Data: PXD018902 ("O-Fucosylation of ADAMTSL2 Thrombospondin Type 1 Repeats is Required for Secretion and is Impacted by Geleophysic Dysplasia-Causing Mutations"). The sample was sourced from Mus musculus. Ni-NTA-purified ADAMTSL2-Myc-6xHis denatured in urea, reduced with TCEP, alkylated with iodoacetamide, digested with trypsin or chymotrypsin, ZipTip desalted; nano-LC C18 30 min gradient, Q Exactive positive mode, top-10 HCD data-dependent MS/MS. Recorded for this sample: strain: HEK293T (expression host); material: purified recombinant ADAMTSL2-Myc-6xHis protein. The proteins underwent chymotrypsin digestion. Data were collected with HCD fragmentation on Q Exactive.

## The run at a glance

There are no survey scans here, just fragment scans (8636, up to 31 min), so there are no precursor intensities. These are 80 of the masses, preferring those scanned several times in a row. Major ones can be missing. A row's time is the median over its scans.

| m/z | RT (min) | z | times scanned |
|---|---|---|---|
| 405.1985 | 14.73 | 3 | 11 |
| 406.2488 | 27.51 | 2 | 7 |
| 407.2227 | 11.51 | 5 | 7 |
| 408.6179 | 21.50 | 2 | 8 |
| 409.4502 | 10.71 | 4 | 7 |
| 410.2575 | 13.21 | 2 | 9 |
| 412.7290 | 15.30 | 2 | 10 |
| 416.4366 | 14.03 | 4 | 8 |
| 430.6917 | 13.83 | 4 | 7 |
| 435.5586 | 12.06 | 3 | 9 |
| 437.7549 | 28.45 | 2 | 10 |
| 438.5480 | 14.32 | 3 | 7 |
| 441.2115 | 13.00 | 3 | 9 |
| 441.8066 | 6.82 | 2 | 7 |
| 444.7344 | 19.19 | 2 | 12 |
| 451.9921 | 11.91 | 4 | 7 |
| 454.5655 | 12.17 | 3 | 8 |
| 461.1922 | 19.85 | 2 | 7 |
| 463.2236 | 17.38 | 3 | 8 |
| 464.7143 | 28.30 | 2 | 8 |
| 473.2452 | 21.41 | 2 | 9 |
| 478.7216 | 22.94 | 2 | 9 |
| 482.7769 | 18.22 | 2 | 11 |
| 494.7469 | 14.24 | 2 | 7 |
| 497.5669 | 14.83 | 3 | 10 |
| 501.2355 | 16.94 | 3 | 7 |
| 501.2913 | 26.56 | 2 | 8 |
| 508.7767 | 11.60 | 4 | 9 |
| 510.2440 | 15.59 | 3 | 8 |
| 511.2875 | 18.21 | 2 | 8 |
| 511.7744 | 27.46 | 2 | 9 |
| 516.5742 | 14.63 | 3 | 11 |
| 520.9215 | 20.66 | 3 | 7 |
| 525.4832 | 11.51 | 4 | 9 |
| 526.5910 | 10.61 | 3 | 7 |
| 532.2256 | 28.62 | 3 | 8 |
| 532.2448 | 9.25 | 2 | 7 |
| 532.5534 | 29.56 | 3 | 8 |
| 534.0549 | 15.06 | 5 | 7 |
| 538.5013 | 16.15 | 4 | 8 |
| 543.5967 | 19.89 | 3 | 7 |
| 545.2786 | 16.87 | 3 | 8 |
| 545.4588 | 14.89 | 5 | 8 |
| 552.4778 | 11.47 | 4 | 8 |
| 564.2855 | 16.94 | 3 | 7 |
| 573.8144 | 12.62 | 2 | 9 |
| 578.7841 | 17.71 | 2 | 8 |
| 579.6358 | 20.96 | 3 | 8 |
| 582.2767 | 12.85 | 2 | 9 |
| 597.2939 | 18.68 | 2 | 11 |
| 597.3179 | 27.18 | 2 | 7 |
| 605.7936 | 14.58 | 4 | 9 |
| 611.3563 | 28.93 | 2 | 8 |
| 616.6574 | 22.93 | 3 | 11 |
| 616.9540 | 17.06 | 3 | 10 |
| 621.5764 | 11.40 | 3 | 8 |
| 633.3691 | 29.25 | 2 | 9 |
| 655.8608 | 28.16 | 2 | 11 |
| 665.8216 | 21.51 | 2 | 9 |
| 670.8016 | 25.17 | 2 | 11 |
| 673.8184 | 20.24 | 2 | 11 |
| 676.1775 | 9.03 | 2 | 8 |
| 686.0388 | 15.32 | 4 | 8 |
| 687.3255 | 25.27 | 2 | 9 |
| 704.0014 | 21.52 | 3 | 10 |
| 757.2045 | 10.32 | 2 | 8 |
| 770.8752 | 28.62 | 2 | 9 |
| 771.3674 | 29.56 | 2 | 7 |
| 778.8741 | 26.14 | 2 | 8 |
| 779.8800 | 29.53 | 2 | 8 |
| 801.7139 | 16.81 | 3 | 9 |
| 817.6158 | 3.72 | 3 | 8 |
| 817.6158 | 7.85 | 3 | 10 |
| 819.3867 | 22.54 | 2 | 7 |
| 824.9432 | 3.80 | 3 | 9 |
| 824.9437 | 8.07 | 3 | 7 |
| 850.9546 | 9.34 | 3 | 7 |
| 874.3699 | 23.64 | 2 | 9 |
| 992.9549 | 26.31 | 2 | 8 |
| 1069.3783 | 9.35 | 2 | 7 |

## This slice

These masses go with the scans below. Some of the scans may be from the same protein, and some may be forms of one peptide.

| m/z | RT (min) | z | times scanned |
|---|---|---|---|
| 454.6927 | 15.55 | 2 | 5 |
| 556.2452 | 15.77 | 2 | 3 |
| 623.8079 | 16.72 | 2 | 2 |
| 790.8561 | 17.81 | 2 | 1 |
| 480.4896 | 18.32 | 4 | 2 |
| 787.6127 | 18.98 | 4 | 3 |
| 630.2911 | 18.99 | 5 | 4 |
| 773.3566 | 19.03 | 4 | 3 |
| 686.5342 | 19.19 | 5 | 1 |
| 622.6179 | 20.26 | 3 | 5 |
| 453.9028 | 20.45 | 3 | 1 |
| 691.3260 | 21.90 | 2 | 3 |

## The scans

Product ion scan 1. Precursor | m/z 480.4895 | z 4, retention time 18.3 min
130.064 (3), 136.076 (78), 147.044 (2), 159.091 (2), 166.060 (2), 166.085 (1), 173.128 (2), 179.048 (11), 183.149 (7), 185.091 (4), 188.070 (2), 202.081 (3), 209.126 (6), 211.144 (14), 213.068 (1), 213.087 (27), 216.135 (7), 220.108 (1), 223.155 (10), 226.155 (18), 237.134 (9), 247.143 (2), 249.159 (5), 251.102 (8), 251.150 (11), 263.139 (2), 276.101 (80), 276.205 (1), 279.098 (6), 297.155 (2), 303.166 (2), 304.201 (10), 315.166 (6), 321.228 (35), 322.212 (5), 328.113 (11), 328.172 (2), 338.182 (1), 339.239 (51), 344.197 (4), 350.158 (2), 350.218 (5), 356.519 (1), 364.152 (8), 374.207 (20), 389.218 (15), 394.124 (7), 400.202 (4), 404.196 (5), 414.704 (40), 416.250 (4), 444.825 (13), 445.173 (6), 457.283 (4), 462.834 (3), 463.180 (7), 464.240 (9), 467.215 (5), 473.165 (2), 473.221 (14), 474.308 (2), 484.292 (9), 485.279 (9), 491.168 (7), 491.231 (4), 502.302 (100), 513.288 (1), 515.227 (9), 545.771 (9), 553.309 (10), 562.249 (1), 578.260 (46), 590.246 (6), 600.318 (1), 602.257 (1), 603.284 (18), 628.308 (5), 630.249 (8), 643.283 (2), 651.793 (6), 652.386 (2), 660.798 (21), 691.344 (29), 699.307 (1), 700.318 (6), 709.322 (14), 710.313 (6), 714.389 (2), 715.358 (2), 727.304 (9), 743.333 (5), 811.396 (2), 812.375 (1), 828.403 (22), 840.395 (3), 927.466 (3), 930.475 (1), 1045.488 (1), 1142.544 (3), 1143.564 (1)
Sequence: KPLYPDDYVHISSKPC[Carbamidomethyl] (99%)
Labelled peaks:
502.30,b4
276.10,y2
136.08,Imm-Y
339.24,b3
578.26,y5
414.70,y7²⁺
321.23,b3-H2O
691.34,y6
213.09,internal PD
828.40,y7
660.80,y11²⁺
374.21,internal PLY
603.28,y10²⁺
226.16,b2
709.32,y12²⁺
211.14,internal PL
473.22,y12³⁺
328.11,internal PDD
251.15,internal HI
179.05,y1
223.16,internal HI-CO
237.13,internal VH
484.29,b4-H2O
464.24,y8²⁺
727.30,internal PDDYVH
515.23,internal DYVH
485.28,b4-NH3
545.77,y9²⁺
251.10,internal DY-CO
183.15,internal PL-CO
216.14,internal SK
394.12,internal DDY
651.79,y11-H2O²⁺
590.25,internal PDDYV
700.32,y12-H2O²⁺
279.10,internal DY
209.13,b2-NH3
404.20,y3
322.21,b3-NH3
350.22,internal VHI
491.23,y4
416.25,internal ISSK
185.09,internal PD-CO
927.47,y8
474.31,a4
263.14,internal YV
811.40,b7-H2O
303.17,internal SSK
338.18,internal HIS
812.38,b7-NH3

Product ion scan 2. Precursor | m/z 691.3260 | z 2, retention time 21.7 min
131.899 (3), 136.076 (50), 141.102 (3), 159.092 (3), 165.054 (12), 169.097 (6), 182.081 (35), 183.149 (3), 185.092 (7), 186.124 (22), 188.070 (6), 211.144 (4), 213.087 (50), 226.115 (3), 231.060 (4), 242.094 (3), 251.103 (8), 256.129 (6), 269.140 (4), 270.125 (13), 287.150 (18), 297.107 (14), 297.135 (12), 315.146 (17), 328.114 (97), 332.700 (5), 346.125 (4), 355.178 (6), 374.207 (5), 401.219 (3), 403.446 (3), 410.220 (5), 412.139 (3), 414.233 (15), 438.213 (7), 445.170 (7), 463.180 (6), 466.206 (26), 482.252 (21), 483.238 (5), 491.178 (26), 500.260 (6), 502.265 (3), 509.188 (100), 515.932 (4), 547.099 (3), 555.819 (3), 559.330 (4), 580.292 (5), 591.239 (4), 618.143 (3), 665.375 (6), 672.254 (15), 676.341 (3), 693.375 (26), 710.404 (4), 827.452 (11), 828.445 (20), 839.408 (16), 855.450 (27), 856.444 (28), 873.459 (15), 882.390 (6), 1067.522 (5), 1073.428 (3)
Sequence: QWK[Carbamidomethyl]PLYPDDY (90%)
Labelled peaks:
509.19,y4
328.11,internal PDD
213.09,internal PD
136.08,Imm-Y
182.08,y1
856.44,b6-NH3
855.45,b6-H2O
491.18,y4-H2O
693.38,b5-NH3
482.25,b3-H2O
287.15,a2
315.15,b2
672.25,y5
873.46,b6
297.11,y2
297.14,b2-H2O
185.09,internal PD-CO
500.26,b3
882.39,y7
374.21,internal PLY
483.24,b3-NH3
580.29,b4-NH3
1067.52,y8
710.40,b5
231.06,internal DD
211.14,internal PL
159.09,Imm-W
412.14,y3
183.15,internal PL-CO

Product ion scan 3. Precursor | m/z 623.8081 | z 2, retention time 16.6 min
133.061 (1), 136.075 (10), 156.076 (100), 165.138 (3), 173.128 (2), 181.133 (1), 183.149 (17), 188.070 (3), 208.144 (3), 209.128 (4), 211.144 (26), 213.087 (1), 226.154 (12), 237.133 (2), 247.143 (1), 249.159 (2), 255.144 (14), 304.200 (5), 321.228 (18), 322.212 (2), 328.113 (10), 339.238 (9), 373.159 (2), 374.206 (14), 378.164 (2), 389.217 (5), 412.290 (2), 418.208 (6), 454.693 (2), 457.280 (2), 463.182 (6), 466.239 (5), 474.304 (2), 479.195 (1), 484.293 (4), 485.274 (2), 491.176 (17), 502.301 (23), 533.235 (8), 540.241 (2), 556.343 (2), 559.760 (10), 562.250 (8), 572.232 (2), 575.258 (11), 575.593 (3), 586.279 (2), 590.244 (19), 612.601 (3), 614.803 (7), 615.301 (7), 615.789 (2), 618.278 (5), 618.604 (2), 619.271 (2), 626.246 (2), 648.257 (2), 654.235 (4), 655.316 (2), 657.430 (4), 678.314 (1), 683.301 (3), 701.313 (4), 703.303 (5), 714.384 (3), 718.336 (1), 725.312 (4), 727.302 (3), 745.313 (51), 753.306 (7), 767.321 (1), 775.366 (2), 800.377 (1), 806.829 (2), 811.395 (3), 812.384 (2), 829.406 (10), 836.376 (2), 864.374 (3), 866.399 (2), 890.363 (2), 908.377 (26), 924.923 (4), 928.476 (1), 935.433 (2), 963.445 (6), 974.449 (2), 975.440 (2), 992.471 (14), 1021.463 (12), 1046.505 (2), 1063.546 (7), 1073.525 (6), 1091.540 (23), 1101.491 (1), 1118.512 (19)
Relative to scan 1, this peptide measures about 672.33 Da lighter. The peaks in common include scan 1's b2, b3 and b4. Moved by the same mass, divided by the ion's charge: scan 1's y7 to 156.08 (y1 here), y8 to 255.14 (y2 here), y12²⁺ to 373.16 (y6²⁺ here).
Sequence: KPLYPDDYVH (99%)
Labelled peaks:
156.08,y1
745.31,y6
908.38,y7
211.14,internal PL
1091.54,b9
502.30,b4
590.24,internal PDDYV
1118.51,y9
321.23,b3-H2O
491.18,internal YPDD
183.15,internal PL-CO
255.14,y2
374.21,internal PLY
992.47,b8
226.15,b2
1021.46,y8
559.76,y9²⁺
328.11,internal PDD
829.41,b7
136.08,Imm-Y
339.24,b3
533.24,y4
615.30,precursor-H2O²⁺+i
614.80,precursor-H2O²⁺
1063.55,a9
1073.53,b9-H2O
418.21,y3
701.31,internal PLYPDD
209.13,b2-NH3
484.29,b4-H2O
727.30,y6-H2O
714.38,b6
811.40,b7-H2O
208.14,b2-H2O
648.26,y5
237.13,y2-H2O
485.27,b4-NH3
975.44,b8-NH3
373.16,y6²⁺
322.21,b3-NH3
474.30,a4
454.69,y7²⁺
890.36,y7-H2O
812.38,b7-NH3
378.16,internal DYV
213.09,internal PD

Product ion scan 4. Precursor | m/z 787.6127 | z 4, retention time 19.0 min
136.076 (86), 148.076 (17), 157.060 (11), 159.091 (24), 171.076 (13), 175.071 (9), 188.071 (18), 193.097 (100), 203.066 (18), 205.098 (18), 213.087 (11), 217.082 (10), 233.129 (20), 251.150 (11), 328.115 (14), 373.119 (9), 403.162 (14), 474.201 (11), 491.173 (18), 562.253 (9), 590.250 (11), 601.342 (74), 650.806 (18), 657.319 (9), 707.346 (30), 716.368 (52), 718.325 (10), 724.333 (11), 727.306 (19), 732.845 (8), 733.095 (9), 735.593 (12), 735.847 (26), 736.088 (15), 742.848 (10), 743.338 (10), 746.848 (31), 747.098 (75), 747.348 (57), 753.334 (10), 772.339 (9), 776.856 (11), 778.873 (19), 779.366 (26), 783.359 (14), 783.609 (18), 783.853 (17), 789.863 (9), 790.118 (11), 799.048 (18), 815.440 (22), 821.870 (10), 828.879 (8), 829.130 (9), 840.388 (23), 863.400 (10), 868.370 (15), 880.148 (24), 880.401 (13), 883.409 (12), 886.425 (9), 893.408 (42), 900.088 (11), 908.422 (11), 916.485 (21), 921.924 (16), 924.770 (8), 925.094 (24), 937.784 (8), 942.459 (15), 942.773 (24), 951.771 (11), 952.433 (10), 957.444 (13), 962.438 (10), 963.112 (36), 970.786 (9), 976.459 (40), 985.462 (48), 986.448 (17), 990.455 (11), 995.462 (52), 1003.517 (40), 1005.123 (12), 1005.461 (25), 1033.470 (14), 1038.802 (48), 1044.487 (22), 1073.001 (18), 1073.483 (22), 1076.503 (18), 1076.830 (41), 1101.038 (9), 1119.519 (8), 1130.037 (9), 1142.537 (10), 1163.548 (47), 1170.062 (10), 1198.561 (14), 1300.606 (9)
Sequence: none found

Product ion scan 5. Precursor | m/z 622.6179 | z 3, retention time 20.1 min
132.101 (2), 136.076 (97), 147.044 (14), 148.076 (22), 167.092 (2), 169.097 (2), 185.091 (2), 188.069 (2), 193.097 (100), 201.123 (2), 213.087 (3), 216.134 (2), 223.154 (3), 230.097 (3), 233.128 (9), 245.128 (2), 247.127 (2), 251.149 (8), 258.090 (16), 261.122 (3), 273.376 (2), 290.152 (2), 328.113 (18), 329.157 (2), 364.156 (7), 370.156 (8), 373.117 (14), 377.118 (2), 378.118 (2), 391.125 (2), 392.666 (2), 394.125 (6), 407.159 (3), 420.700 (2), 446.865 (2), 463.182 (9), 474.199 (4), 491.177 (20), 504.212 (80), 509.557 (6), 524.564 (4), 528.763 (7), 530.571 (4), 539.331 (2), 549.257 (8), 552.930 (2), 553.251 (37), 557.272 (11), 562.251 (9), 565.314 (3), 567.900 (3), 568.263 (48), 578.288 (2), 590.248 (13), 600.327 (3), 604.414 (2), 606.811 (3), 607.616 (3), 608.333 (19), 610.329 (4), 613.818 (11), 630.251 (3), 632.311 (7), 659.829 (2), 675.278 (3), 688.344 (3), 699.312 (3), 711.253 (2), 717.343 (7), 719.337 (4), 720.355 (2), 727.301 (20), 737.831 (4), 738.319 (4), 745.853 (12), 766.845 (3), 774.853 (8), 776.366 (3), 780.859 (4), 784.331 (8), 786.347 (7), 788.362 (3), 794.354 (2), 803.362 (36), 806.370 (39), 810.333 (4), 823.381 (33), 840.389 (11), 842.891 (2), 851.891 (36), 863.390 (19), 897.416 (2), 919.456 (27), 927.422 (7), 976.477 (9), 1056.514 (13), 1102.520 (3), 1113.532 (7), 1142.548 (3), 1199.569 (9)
Sequence: YPDDYVH[Carbamidomethyl]ISSKPC[Carbamidomethyl]DL (50%); alternatively YPDD[Carbamidomethyl]YVHISSKPC[Carbamidomethyl]DL (10%); alternatively YPD[Carbamidomethyl]DYVHISSKPC[Carbamidomethyl]DL (5%)
Same sequence; the site is what is uncertain.
Labelled peaks for the first candidate:
136.08,Imm-Y
504.21,y4
568.26,y14³⁺
806.37,y7
803.36,y13²⁺
851.89,y14²⁺
919.46,y8
491.18,b4
328.11,internal PDD
373.12,internal PC[Carbamidomethyl]D
590.25,internal PDDYV
745.85,y12²⁺
557.27,y9²⁺
463.18,a4
233.13,a2
1113.53,y9
632.31,y5
394.13,internal DDY
474.20,b7²⁺
719.34,y6
606.81,y10²⁺
788.36,y7-H2O
261.12,b2
688.34,y11²⁺
407.16,y3
842.89,y14-H2O²⁺
794.35,y13-H2O²⁺
247.13,y2
132.10,y1

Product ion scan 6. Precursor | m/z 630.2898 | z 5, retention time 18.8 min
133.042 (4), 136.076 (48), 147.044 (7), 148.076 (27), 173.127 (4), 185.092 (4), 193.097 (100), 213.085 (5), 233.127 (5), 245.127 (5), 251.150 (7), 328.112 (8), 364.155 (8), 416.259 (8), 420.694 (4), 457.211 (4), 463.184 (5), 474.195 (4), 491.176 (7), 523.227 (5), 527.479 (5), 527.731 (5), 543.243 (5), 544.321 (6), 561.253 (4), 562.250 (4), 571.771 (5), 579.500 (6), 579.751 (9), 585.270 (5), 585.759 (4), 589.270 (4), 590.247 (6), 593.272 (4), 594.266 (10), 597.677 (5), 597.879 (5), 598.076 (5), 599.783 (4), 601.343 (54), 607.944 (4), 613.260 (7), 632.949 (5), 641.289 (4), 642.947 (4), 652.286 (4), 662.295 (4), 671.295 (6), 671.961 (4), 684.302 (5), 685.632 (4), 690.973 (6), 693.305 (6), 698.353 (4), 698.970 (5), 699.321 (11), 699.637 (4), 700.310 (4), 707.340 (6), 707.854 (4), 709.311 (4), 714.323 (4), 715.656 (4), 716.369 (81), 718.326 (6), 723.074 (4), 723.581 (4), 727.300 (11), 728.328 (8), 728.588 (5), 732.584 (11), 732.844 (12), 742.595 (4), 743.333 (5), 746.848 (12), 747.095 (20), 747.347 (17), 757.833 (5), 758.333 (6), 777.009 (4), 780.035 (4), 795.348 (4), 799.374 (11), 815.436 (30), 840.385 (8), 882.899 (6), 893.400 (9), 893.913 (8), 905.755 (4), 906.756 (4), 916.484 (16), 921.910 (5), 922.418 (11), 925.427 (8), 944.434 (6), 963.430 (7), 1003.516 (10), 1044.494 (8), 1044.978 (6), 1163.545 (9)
Sequence: YPDDYVH[Carbamidomethyl]ISSKPC[Carbamidomethyl]DLHC[Carbamidomethyl]STVDGQRQL (40%); alternatively [Carbamidomethyl]-YPDDYVHISSKPC[Carbamidomethyl]DLHC[Carbamidomethyl]STVDGQRQL (15%); alternatively YPDDYVHISSK[Carbamidomethyl]PC[Carbamidomethyl]DLHC[Carbamidomethyl]STVDGQRQL (5%)
Same sequence; the site is what is uncertain.
Labelled peaks for the first candidate:
716.37,y6
601.34,y5
136.08,Imm-Y
815.44,y7
916.48,y8
1003.52,y9
1163.55,y10
893.40,y15²⁺
328.11,internal PDD
1044.49,y18²⁺
416.26,y3
491.18,b4
963.43,b24³⁺
590.25,internal PDDYV
707.34,y12²⁺
544.32,y4
463.18,a4
597.68,y25⁵⁺
233.13,a2
598.08,y25⁵⁺+2i
597.88,y25⁵⁺+i
133.04,Imm-C(cam)
474.20,b7²⁺
662.30,b16³⁺
457.21,internal DGQR
698.35,y6-H2O

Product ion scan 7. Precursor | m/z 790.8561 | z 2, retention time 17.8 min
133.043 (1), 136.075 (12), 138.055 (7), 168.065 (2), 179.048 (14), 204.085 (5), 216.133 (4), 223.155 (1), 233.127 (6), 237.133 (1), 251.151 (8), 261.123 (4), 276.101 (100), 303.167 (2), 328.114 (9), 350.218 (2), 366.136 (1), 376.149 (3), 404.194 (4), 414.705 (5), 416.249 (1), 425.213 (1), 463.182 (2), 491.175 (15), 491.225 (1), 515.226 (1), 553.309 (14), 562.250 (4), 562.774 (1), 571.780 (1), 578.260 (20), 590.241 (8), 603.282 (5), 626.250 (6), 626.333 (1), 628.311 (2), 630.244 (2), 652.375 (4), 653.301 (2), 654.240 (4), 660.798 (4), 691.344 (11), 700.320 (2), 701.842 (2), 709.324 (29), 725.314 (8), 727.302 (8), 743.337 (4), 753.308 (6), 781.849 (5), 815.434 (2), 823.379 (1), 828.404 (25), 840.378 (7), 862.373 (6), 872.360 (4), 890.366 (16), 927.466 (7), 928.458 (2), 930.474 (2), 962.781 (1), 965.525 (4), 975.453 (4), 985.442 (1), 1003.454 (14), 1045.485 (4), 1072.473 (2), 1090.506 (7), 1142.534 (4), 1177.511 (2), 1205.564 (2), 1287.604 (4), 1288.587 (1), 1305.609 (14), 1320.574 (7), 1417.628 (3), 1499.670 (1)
Compared with scan 1, this peptide measures about 338.23 Da lighter. The peaks in common include that scan's y5, y6, y7, y7²⁺, y8, y10²⁺, y11²⁺ and y12²⁺.
Sequence: YPDDYVHISSKPC[Carbamidomethyl] (99%)
Labelled peaks:
276.10,y2
709.32,y12²⁺
828.40,y7
578.26,y5
890.37,b7
491.18,b4
1003.45,b8
179.05,y1
1305.61,b11
136.08,Imm-Y
691.34,y6
328.11,internal PDD
725.31,a6
590.24,internal PDDYV
251.15,internal HI
727.30,internal PDDYVH
1320.57,y11
927.47,y8
233.13,a2
862.37,a7
753.31,b6
781.85,precursor-H2O²⁺
603.28,y10²⁺
414.71,y7²⁺
975.45,a8
654.24,b5
660.80,y11²⁺
261.12,b2
404.19,y3
216.13,internal SK
1287.60,b11-H2O
872.36,b7-H2O
376.15,b3
1417.63,y12
701.84,b12²⁺
350.22,internal VHI
1205.56,y10
463.18,a4
1177.51,b10
700.32,y12-H2O²⁺
303.17,internal SSK
653.30,b11²⁺
1072.47,b9-H2O
223.16,internal HI-CO
425.21,internal HISS
416.25,internal ISSK
515.23,internal DYVH
133.04,Imm-C(cam)
237.13,internal VH
1288.59,b11-NH3
491.23,y4
985.44,b8-H2O

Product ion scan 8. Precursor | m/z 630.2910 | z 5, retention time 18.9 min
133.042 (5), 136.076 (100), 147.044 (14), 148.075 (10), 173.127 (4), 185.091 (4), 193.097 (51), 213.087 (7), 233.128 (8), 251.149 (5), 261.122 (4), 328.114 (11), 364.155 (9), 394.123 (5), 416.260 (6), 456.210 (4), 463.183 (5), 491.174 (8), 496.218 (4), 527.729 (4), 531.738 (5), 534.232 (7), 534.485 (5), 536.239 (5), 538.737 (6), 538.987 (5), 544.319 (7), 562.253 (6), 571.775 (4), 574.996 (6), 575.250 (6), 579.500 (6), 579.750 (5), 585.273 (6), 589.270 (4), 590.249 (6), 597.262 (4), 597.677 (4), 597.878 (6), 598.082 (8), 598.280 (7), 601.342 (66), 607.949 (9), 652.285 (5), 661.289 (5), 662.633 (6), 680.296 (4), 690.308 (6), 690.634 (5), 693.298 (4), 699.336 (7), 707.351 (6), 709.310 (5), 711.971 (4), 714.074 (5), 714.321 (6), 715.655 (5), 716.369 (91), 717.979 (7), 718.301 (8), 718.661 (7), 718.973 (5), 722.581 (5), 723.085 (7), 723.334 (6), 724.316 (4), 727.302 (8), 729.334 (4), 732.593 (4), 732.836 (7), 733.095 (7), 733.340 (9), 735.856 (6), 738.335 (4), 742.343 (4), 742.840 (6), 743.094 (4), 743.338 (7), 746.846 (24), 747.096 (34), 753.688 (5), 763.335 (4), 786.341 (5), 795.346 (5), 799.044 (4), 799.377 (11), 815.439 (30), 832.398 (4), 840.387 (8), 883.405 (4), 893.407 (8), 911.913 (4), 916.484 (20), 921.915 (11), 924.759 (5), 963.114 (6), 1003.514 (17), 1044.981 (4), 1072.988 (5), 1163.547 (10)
Sequence: YPDDYVHISSKPC[Carbamidomethyl]DLH[Carbamidomethyl]C[Carbamidomethyl]STVDGQRQL (35%); alternatively YPDDYVHISSK[Carbamidomethyl]PC[Carbamidomethyl]DLHC[Carbamidomethyl]STVDGQRQL (20%); alternatively YPDDYVHISSKPC[Carbamidomethyl]D[Carbamidomethyl]LHC[Carbamidomethyl]STVDGQRQL (10%)
Same sequence; the site is what is uncertain.
Labelled peaks for the first candidate:
136.08,Imm-Y
716.37,y6
601.34,y5
815.44,y7
916.48,y8
1003.51,y9
799.38,y20³⁺+i
328.11,internal PDD
921.92,y15²⁺
1163.55,y10
727.30,internal PDDYVH
233.13,a2
598.08,y25⁵⁺+2i
491.17,b4
699.34,y6-NH3
213.09,internal PD
598.28,y25⁵⁺+3i
544.32,y4
597.88,y25⁵⁺+i
963.11,y24³⁺
590.25,internal PDDYV
416.26,y3
735.86,y12²⁺
133.04,Imm-C(cam)
251.15,internal HI
394.12,internal DDY
1072.99,y18²⁺
463.18,a4
715.66,b17³⁺
924.76,y23³⁺
799.04,y20³⁺
597.68,y25⁵⁺
261.12,b2
185.09,internal PD-CO
589.27,b10²⁺

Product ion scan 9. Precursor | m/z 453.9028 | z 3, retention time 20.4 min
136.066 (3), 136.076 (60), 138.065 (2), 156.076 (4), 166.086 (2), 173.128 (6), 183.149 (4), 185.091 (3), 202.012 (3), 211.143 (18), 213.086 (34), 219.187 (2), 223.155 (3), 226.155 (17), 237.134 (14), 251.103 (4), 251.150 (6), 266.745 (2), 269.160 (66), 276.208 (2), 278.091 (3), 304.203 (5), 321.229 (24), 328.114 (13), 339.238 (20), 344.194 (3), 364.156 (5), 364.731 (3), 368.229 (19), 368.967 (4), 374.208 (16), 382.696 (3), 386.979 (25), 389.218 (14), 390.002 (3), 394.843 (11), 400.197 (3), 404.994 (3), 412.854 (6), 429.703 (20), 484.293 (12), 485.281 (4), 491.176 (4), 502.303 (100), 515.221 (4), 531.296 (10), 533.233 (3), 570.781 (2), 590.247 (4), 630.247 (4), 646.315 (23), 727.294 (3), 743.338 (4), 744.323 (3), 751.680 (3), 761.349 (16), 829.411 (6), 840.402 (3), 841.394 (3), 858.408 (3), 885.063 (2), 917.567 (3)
Against scan 3, the neutral mass is about 113.08 Da heavier. Shared peaks include that scan's b2, b3, b4 and b7. Shifted by that mass: that scan's y1 to 269.16 (y2 here), y2 to 368.23 (y3 here), y3 to 531.30 (y4 here), y4 to 646.32 (y5 here), y5 to 761.35 (y6 here).
Sequence: KPLYPDDYVHI (99%)
Labelled peaks:
502.30,b4
269.16,y2
136.08,Imm-Y
213.09,internal PD
321.23,b3-H2O
646.32,y5
339.24,b3
429.70,y7²⁺
368.23,y3
211.14,internal PL
226.16,b2
374.21,internal PLY
761.35,y6
237.13,internal VH
328.11,internal PDD
484.29,b4-H2O
531.30,y4
251.15,y2-H2O
829.41,b7
743.34,y6-H2O
183.15,internal PL-CO
485.28,b4-NH3
491.18,internal YPDD
590.25,internal PDDYV
858.41,y7
400.20,internal YVH
185.09,internal PD-CO

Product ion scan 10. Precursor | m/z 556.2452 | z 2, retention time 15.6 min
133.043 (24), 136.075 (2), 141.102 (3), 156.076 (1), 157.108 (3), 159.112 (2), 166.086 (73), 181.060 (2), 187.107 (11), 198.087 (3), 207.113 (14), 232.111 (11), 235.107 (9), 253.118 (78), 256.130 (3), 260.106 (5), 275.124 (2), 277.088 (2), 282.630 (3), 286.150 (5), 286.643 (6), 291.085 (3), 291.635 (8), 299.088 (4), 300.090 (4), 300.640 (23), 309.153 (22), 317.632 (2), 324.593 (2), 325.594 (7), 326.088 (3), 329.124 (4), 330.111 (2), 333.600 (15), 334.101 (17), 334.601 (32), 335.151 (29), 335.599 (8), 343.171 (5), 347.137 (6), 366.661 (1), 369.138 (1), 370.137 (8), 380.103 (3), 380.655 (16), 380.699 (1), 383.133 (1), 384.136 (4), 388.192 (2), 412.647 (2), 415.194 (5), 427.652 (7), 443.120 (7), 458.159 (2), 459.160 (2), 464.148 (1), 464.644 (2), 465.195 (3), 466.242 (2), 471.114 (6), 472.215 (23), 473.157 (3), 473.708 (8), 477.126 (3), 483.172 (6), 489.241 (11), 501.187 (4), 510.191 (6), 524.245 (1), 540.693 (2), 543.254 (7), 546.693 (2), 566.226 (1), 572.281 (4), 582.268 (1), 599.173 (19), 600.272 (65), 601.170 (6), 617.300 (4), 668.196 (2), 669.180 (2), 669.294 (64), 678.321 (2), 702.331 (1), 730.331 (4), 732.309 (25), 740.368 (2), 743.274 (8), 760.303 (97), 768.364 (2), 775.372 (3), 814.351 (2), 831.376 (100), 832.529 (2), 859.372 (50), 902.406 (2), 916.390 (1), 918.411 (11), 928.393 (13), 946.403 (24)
Sequence: [Carbamidomethyl]-REEQC[Carbamidomethyl]VSF (35%); alternatively RE[Carbamidomethyl]EQC[Carbamidomethyl]VSF (20%); alternatively REE[Carbamidomethyl]QC[Carbamidomethyl]VSF (20%)
Same sequence; the site is what is uncertain.
Labelled peaks for the first candidate:
831.38,a6
760.30,b5
253.12,y2
166.09,y1
600.27,b4
859.37,b6
732.31,a5
946.40,b7
133.04,Imm-C(cam)
472.22,b3
300.64,b4²⁺
380.66,b5²⁺
928.39,b7-H2O
918.41,a7
232.11,internal C[Carbamidomethyl]V-CO
187.11,internal VS
235.11,y2-H2O
473.71,b7²⁺
291.64,b4-H2O²⁺
743.27,b5-NH3
347.14,internal C[Carbamidomethyl]VS
260.11,internal C[Carbamidomethyl]V
343.17,b2
572.28,a4
329.12,internal C[Carbamidomethyl]VS-H2O
465.20,b7-NH3²⁺
159.11,internal VS-CO
582.27,b4-H2O

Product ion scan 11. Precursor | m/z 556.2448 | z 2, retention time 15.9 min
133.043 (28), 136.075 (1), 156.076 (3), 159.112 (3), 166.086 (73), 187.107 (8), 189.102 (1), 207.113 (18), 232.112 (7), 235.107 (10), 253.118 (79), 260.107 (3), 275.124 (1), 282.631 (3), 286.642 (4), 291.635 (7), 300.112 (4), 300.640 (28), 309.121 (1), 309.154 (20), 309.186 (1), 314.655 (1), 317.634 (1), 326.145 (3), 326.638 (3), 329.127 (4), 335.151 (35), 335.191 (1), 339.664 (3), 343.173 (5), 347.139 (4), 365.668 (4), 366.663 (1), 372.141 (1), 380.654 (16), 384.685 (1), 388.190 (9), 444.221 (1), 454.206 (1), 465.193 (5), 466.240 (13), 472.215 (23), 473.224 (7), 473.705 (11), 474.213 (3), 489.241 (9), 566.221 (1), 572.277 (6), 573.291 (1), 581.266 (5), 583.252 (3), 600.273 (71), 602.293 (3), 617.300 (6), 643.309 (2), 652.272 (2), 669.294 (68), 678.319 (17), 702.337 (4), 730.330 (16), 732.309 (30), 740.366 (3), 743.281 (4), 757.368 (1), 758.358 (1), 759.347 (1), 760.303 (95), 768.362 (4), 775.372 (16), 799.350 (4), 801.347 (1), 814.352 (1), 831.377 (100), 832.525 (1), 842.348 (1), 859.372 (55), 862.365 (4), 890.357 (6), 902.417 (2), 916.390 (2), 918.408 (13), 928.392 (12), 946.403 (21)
Sequence: [Carbamidomethyl]-REEQC[Carbamidomethyl]VSF (65%); alternatively RE[Carbamidomethyl]EQC[Carbamidomethyl]VSF (5%)
Same sequence; the site is what is uncertain.
Labelled peaks for the first candidate:
831.38,a6
760.30,b5
253.12,y2
166.09,y1
600.27,b4
859.37,b6
732.31,a5
133.04,Imm-C(cam)
300.64,b4²⁺
472.22,b3
946.40,b7
380.65,b5²⁺
918.41,a7
928.39,b7-H2O
473.71,b7²⁺
235.11,y2-H2O
187.11,internal VS
291.64,b4-H2O²⁺
232.11,internal C[Carbamidomethyl]V-CO
572.28,a4
343.17,b2
465.19,b7-NH3²⁺
347.14,internal C[Carbamidomethyl]VS
743.28,b5-NH3
329.13,internal C[Carbamidomethyl]VS-H2O
326.15,b2-NH3
159.11,internal VS-CO
260.11,internal C[Carbamidomethyl]V
583.25,b4-NH3
372.14,b5-NH3²⁺
444.22,a3
454.21,b3-H2O
842.35,b6-NH3

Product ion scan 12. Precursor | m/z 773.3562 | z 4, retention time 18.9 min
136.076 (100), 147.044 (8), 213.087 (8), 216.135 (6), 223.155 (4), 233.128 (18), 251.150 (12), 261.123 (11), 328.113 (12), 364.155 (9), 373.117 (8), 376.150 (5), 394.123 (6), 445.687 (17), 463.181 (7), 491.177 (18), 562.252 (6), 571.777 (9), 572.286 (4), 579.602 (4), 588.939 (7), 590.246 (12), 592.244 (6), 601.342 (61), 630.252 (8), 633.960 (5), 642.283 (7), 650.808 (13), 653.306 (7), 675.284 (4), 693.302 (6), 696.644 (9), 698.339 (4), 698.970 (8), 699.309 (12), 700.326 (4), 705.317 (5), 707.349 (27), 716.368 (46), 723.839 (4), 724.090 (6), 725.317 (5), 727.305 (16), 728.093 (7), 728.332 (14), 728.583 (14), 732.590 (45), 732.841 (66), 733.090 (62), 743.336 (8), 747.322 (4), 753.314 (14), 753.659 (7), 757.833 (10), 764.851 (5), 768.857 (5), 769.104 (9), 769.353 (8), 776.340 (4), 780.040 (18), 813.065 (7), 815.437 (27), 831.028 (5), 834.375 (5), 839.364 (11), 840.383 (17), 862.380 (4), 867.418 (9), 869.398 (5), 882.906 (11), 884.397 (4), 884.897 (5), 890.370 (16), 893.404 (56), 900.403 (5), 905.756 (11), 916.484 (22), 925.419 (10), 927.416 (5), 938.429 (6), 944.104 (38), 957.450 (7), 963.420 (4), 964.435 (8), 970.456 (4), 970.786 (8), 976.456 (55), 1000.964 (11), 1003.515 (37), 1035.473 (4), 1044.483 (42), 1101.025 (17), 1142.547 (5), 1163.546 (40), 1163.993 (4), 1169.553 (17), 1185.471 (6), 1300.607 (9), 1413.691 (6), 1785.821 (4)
Compared with scan 7, this peptide measures about 1509.70 Da heavier. The peaks in common include that scan's b2, b3, b4, b6, b7 and b11²⁺. Shifted by that mass, divided by the ion's charge: scan 7's y7²⁺ to 1169.55 (y20²⁺ here).
Sequence: YPDDYVHISSKPC[Carbamidomethyl]DLHC[Carbamidomethyl]STVDGQRQL (99%)
Labelled peaks:
136.08,Imm-Y
732.84,y25⁴⁺+i
733.09,y25⁴⁺+2i
601.34,y5
893.40,y15²⁺
976.46,y25³⁺
716.37,y6
732.59,y25⁴⁺
1044.48,y18²⁺
1163.55,y10
944.10,y24³⁺
1003.52,y9
815.44,y7
707.35,y12²⁺
916.48,y8
233.13,a2
491.18,b4
780.04,y20³⁺
1169.55,y20²⁺
445.69,b7²⁺
1101.03,y19²⁺
890.37,b7
727.31,internal PDDYVH
753.31,b6
650.81,y11²⁺
590.25,internal PDDYV
328.11,internal PDD
251.15,internal HI
261.12,b2
839.36,b14²⁺
905.76,y23³⁺
1000.96,y17²⁺
867.42,y22³⁺
769.10,precursor-NH3⁴⁺
1300.61,y11
769.35,precursor-NH3⁴⁺+i
964.44,b16²⁺
373.12,internal PC[Carbamidomethyl]D
213.09,internal PD
813.07,y21³⁺
957.45,y16²⁺
653.31,b11²⁺
463.18,a4
1413.69,y12
394.12,internal DDY
216.14,internal SK
725.32,a6
884.90,y15-NH3²⁺
376.15,b3
768.86,precursor-H2O⁴⁺
223.16,internal HI-CO
884.40,y15-H2O²⁺
1035.47,y18-H2O²⁺
698.34,y12-H2O²⁺

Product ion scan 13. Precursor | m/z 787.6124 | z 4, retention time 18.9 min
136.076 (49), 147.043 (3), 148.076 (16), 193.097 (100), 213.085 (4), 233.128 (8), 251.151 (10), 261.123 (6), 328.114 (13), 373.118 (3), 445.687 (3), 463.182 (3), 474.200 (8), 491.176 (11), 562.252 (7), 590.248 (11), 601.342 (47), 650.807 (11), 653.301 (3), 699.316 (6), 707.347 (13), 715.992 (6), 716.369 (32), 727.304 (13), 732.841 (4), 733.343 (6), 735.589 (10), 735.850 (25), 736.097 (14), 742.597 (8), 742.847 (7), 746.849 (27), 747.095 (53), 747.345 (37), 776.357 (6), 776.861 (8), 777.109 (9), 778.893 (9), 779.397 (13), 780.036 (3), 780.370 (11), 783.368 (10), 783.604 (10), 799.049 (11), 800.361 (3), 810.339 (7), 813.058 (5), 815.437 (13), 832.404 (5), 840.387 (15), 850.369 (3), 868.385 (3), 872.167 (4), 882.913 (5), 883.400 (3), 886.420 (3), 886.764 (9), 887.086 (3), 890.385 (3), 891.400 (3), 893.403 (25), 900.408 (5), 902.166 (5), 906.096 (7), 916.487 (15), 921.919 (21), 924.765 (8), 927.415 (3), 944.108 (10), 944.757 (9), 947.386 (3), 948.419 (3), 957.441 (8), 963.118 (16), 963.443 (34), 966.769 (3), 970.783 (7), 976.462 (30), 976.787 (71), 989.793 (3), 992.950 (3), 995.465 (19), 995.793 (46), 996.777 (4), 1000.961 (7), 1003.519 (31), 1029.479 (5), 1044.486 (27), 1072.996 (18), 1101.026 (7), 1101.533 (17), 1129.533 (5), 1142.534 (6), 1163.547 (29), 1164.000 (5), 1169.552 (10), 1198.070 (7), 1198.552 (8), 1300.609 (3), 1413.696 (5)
Sequence: no peptide assigned

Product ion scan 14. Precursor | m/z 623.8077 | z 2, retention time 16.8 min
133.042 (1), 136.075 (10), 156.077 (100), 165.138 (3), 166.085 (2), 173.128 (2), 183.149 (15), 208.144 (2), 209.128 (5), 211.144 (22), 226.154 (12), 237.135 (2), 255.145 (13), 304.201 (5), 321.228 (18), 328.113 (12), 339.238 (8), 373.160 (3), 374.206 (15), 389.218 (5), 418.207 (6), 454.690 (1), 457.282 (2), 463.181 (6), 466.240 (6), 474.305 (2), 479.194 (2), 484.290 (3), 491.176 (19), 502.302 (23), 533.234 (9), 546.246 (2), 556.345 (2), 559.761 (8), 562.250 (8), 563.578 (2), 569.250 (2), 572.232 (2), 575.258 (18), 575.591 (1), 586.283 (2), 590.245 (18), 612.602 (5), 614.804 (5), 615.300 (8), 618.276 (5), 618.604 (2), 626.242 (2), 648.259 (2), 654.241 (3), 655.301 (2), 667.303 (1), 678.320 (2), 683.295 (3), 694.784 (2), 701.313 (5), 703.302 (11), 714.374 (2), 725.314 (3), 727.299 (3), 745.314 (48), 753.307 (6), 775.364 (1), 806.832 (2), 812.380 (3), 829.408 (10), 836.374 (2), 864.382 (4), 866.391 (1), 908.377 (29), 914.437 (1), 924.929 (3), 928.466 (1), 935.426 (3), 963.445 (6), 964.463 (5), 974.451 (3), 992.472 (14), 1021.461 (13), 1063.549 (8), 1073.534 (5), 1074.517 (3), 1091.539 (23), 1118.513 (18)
Same precursor as scan 3 and at about the same time. Shared peaks include that scan's y5, y6, y6²⁺, y7, y7²⁺, y8, y9 and y9²⁺.
Sequence: KPLYPDDYVH (99%)
Labelled peaks:
156.08,y1
745.31,y6
908.38,y7
502.30,b4
1091.54,b9
211.14,internal PL
491.18,internal YPDD
590.25,internal PDDYV
321.23,b3-H2O
1118.51,y9
183.15,internal PL-CO
374.21,internal PLY
992.47,b8
255.15,y2
1021.46,y8
226.15,b2
328.11,internal PDD
136.08,Imm-Y
829.41,b7
533.23,y4
615.30,precursor-NH3²⁺
559.76,y9²⁺
339.24,b3
1063.55,a9
418.21,y3
614.80,precursor-H2O²⁺
209.13,b2-NH3
1073.53,b9-H2O
701.31,internal PLYPDD
1074.52,b9-NH3
484.29,b4-H2O
727.30,y6-H2O
373.16,y6²⁺
812.38,b7-NH3
974.45,b8-H2O
648.26,y5
474.31,a4
714.37,b6
237.14,y2-H2O
586.28,internal PLYPD
208.14,b2-H2O
454.69,y7²⁺

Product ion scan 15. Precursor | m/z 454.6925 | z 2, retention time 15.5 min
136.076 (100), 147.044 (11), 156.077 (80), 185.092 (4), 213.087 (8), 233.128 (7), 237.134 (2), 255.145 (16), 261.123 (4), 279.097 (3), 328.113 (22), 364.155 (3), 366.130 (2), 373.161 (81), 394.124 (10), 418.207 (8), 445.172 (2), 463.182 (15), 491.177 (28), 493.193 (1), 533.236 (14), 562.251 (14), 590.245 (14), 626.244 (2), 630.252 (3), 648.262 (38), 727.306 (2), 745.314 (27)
Against scan 14, the neutral mass is about 338.23 Da lighter. The peaks in common include that scan's y1, y2, y3, y4, y5, y6 and y6²⁺. Shifted by that mass: that scan's b7 to 491.18 (b4 here).
Sequence: YPDDYVH (99%)
Labelled peaks:
136.08,Imm-Y
373.16,y6²⁺
156.08,y1
648.26,y5
491.18,b4
745.31,y6
328.11,internal PDD
255.15,y2
463.18,a4
533.24,y4
590.25,internal PDDYV
394.12,internal DDY
418.21,y3
213.09,internal PD
233.13,a2
185.09,internal PD-CO
261.12,b2
279.10,internal DY
630.25,y5-H2O
364.16,y6-H2O²⁺
237.13,y2-H2O
727.31,y6-H2O
493.19,internal DDYV

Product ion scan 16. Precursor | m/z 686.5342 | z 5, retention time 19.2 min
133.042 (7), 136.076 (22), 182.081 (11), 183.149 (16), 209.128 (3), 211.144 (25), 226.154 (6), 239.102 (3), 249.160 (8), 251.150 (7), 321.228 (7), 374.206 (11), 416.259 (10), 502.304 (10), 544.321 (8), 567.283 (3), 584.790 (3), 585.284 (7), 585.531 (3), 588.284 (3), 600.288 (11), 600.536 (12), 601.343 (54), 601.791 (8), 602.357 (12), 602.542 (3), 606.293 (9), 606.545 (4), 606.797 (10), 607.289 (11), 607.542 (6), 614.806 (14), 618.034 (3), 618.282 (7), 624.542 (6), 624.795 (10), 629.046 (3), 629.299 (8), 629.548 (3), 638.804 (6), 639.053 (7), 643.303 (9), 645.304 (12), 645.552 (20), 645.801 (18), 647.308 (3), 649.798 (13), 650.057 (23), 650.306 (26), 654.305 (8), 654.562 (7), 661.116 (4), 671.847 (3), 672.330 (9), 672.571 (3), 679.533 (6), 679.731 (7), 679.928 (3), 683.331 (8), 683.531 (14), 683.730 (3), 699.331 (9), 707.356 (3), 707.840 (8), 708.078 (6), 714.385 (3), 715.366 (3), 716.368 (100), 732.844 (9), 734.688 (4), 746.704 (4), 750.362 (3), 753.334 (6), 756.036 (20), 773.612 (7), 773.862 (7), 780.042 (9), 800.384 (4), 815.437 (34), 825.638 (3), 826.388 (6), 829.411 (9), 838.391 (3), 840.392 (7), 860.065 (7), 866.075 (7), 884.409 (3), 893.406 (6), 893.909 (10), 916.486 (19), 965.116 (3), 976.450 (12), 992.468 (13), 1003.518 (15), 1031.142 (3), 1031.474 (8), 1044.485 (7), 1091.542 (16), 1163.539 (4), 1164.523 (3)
Relative to scan 12, this peptide measures about 338.24 Da heavier. Shared peaks include that scan's y8, y9, y10, y12²⁺, y15²⁺, y18²⁺, y20³⁺ and y25³⁺. Shifted by that mass, divided by the ion's charge: that scan's b3 to 714.39 (b6 here), b4 to 829.41 (b7 here), b6 to 1091.54 (b9 here), b7²⁺ to 614.81 (b10²⁺ here).
Sequence: KPLYPDDYVHISSKPC[Carbamidomethyl]DLHC[Carbamidomethyl]STVDGQRQL (99%)
Labelled peaks:
716.37,y6
601.34,y5
815.44,y7
211.14,internal PL
136.08,Imm-Y
756.04,b19³⁺
916.49,y8
183.15,internal PL-CO
1091.54,b9
1003.52,y9
614.81,b10²⁺
992.47,b8
976.45,y25³⁺
374.21,internal PLY
606.80,b10-NH3²⁺+i
893.91,y15²⁺+i
416.26,y3
502.30,b4
606.29,b10-NH3²⁺
829.41,b7
780.04,y20³⁺
544.32,y4
251.15,internal HI
321.23,b3-H2O
1044.49,y18²⁺
133.04,Imm-C(cam)
893.41,y15²⁺
226.15,b2
1163.54,y10
707.36,y12²⁺
209.13,b2-NH3
838.39,b21³⁺
884.41,y15-H2O²⁺
714.39,b6

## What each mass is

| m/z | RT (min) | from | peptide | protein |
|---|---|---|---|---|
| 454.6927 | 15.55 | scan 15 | YPDDYVH | Adamtsl2 |
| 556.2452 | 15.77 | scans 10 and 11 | [Carbamidomethyl]-REEQC[Carbamidomethyl]VSF (uncertain) | Adamtsl2, if the peptide is right |
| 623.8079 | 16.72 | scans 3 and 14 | KPLYPDDYVH | Adamtsl2 |
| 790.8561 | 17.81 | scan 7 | YPDDYVHISSKPC[Carbamidomethyl] | Adamtsl2 |
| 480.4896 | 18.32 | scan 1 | KPLYPDDYVHISSKPC[Carbamidomethyl] | Adamtsl2 |
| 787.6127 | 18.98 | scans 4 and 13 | unassigned | - |
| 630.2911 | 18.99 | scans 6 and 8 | YPDDYVH[Carbamidomethyl]ISSKPC[Carbamidomethyl]DLHC[Carbamidomethyl]STVDGQRQL (only a guess) | Adamtsl2, if the peptide is right |
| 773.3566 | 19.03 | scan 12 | YPDDYVHISSKPC[Carbamidomethyl]DLHC[Carbamidomethyl]STVDGQRQL | Adamtsl2 |
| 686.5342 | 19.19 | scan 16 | KPLYPDDYVHISSKPC[Carbamidomethyl]DLHC[Carbamidomethyl]STVDGQRQL | Adamtsl2 |
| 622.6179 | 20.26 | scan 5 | YPDDYVH[Carbamidomethyl]ISSKPC[Carbamidomethyl]DL (uncertain) | Adamtsl2, if the peptide is right |
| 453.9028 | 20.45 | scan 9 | KPLYPDDYVHI | Adamtsl2 |
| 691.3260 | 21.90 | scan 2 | QWK[Carbamidomethyl]PLYPDDY | Adamtsl2 |

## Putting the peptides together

- Scans 1, 2, 3, 7, 9, 12, 14, 15 and 16: 8 peptides of ADAMTS-like protein 2 (Adamtsl2, Q7TSK7). These scans cover residues 131-161 of its 957 residues. Scans 5, 6, 8, 10 and 11 may belong here too.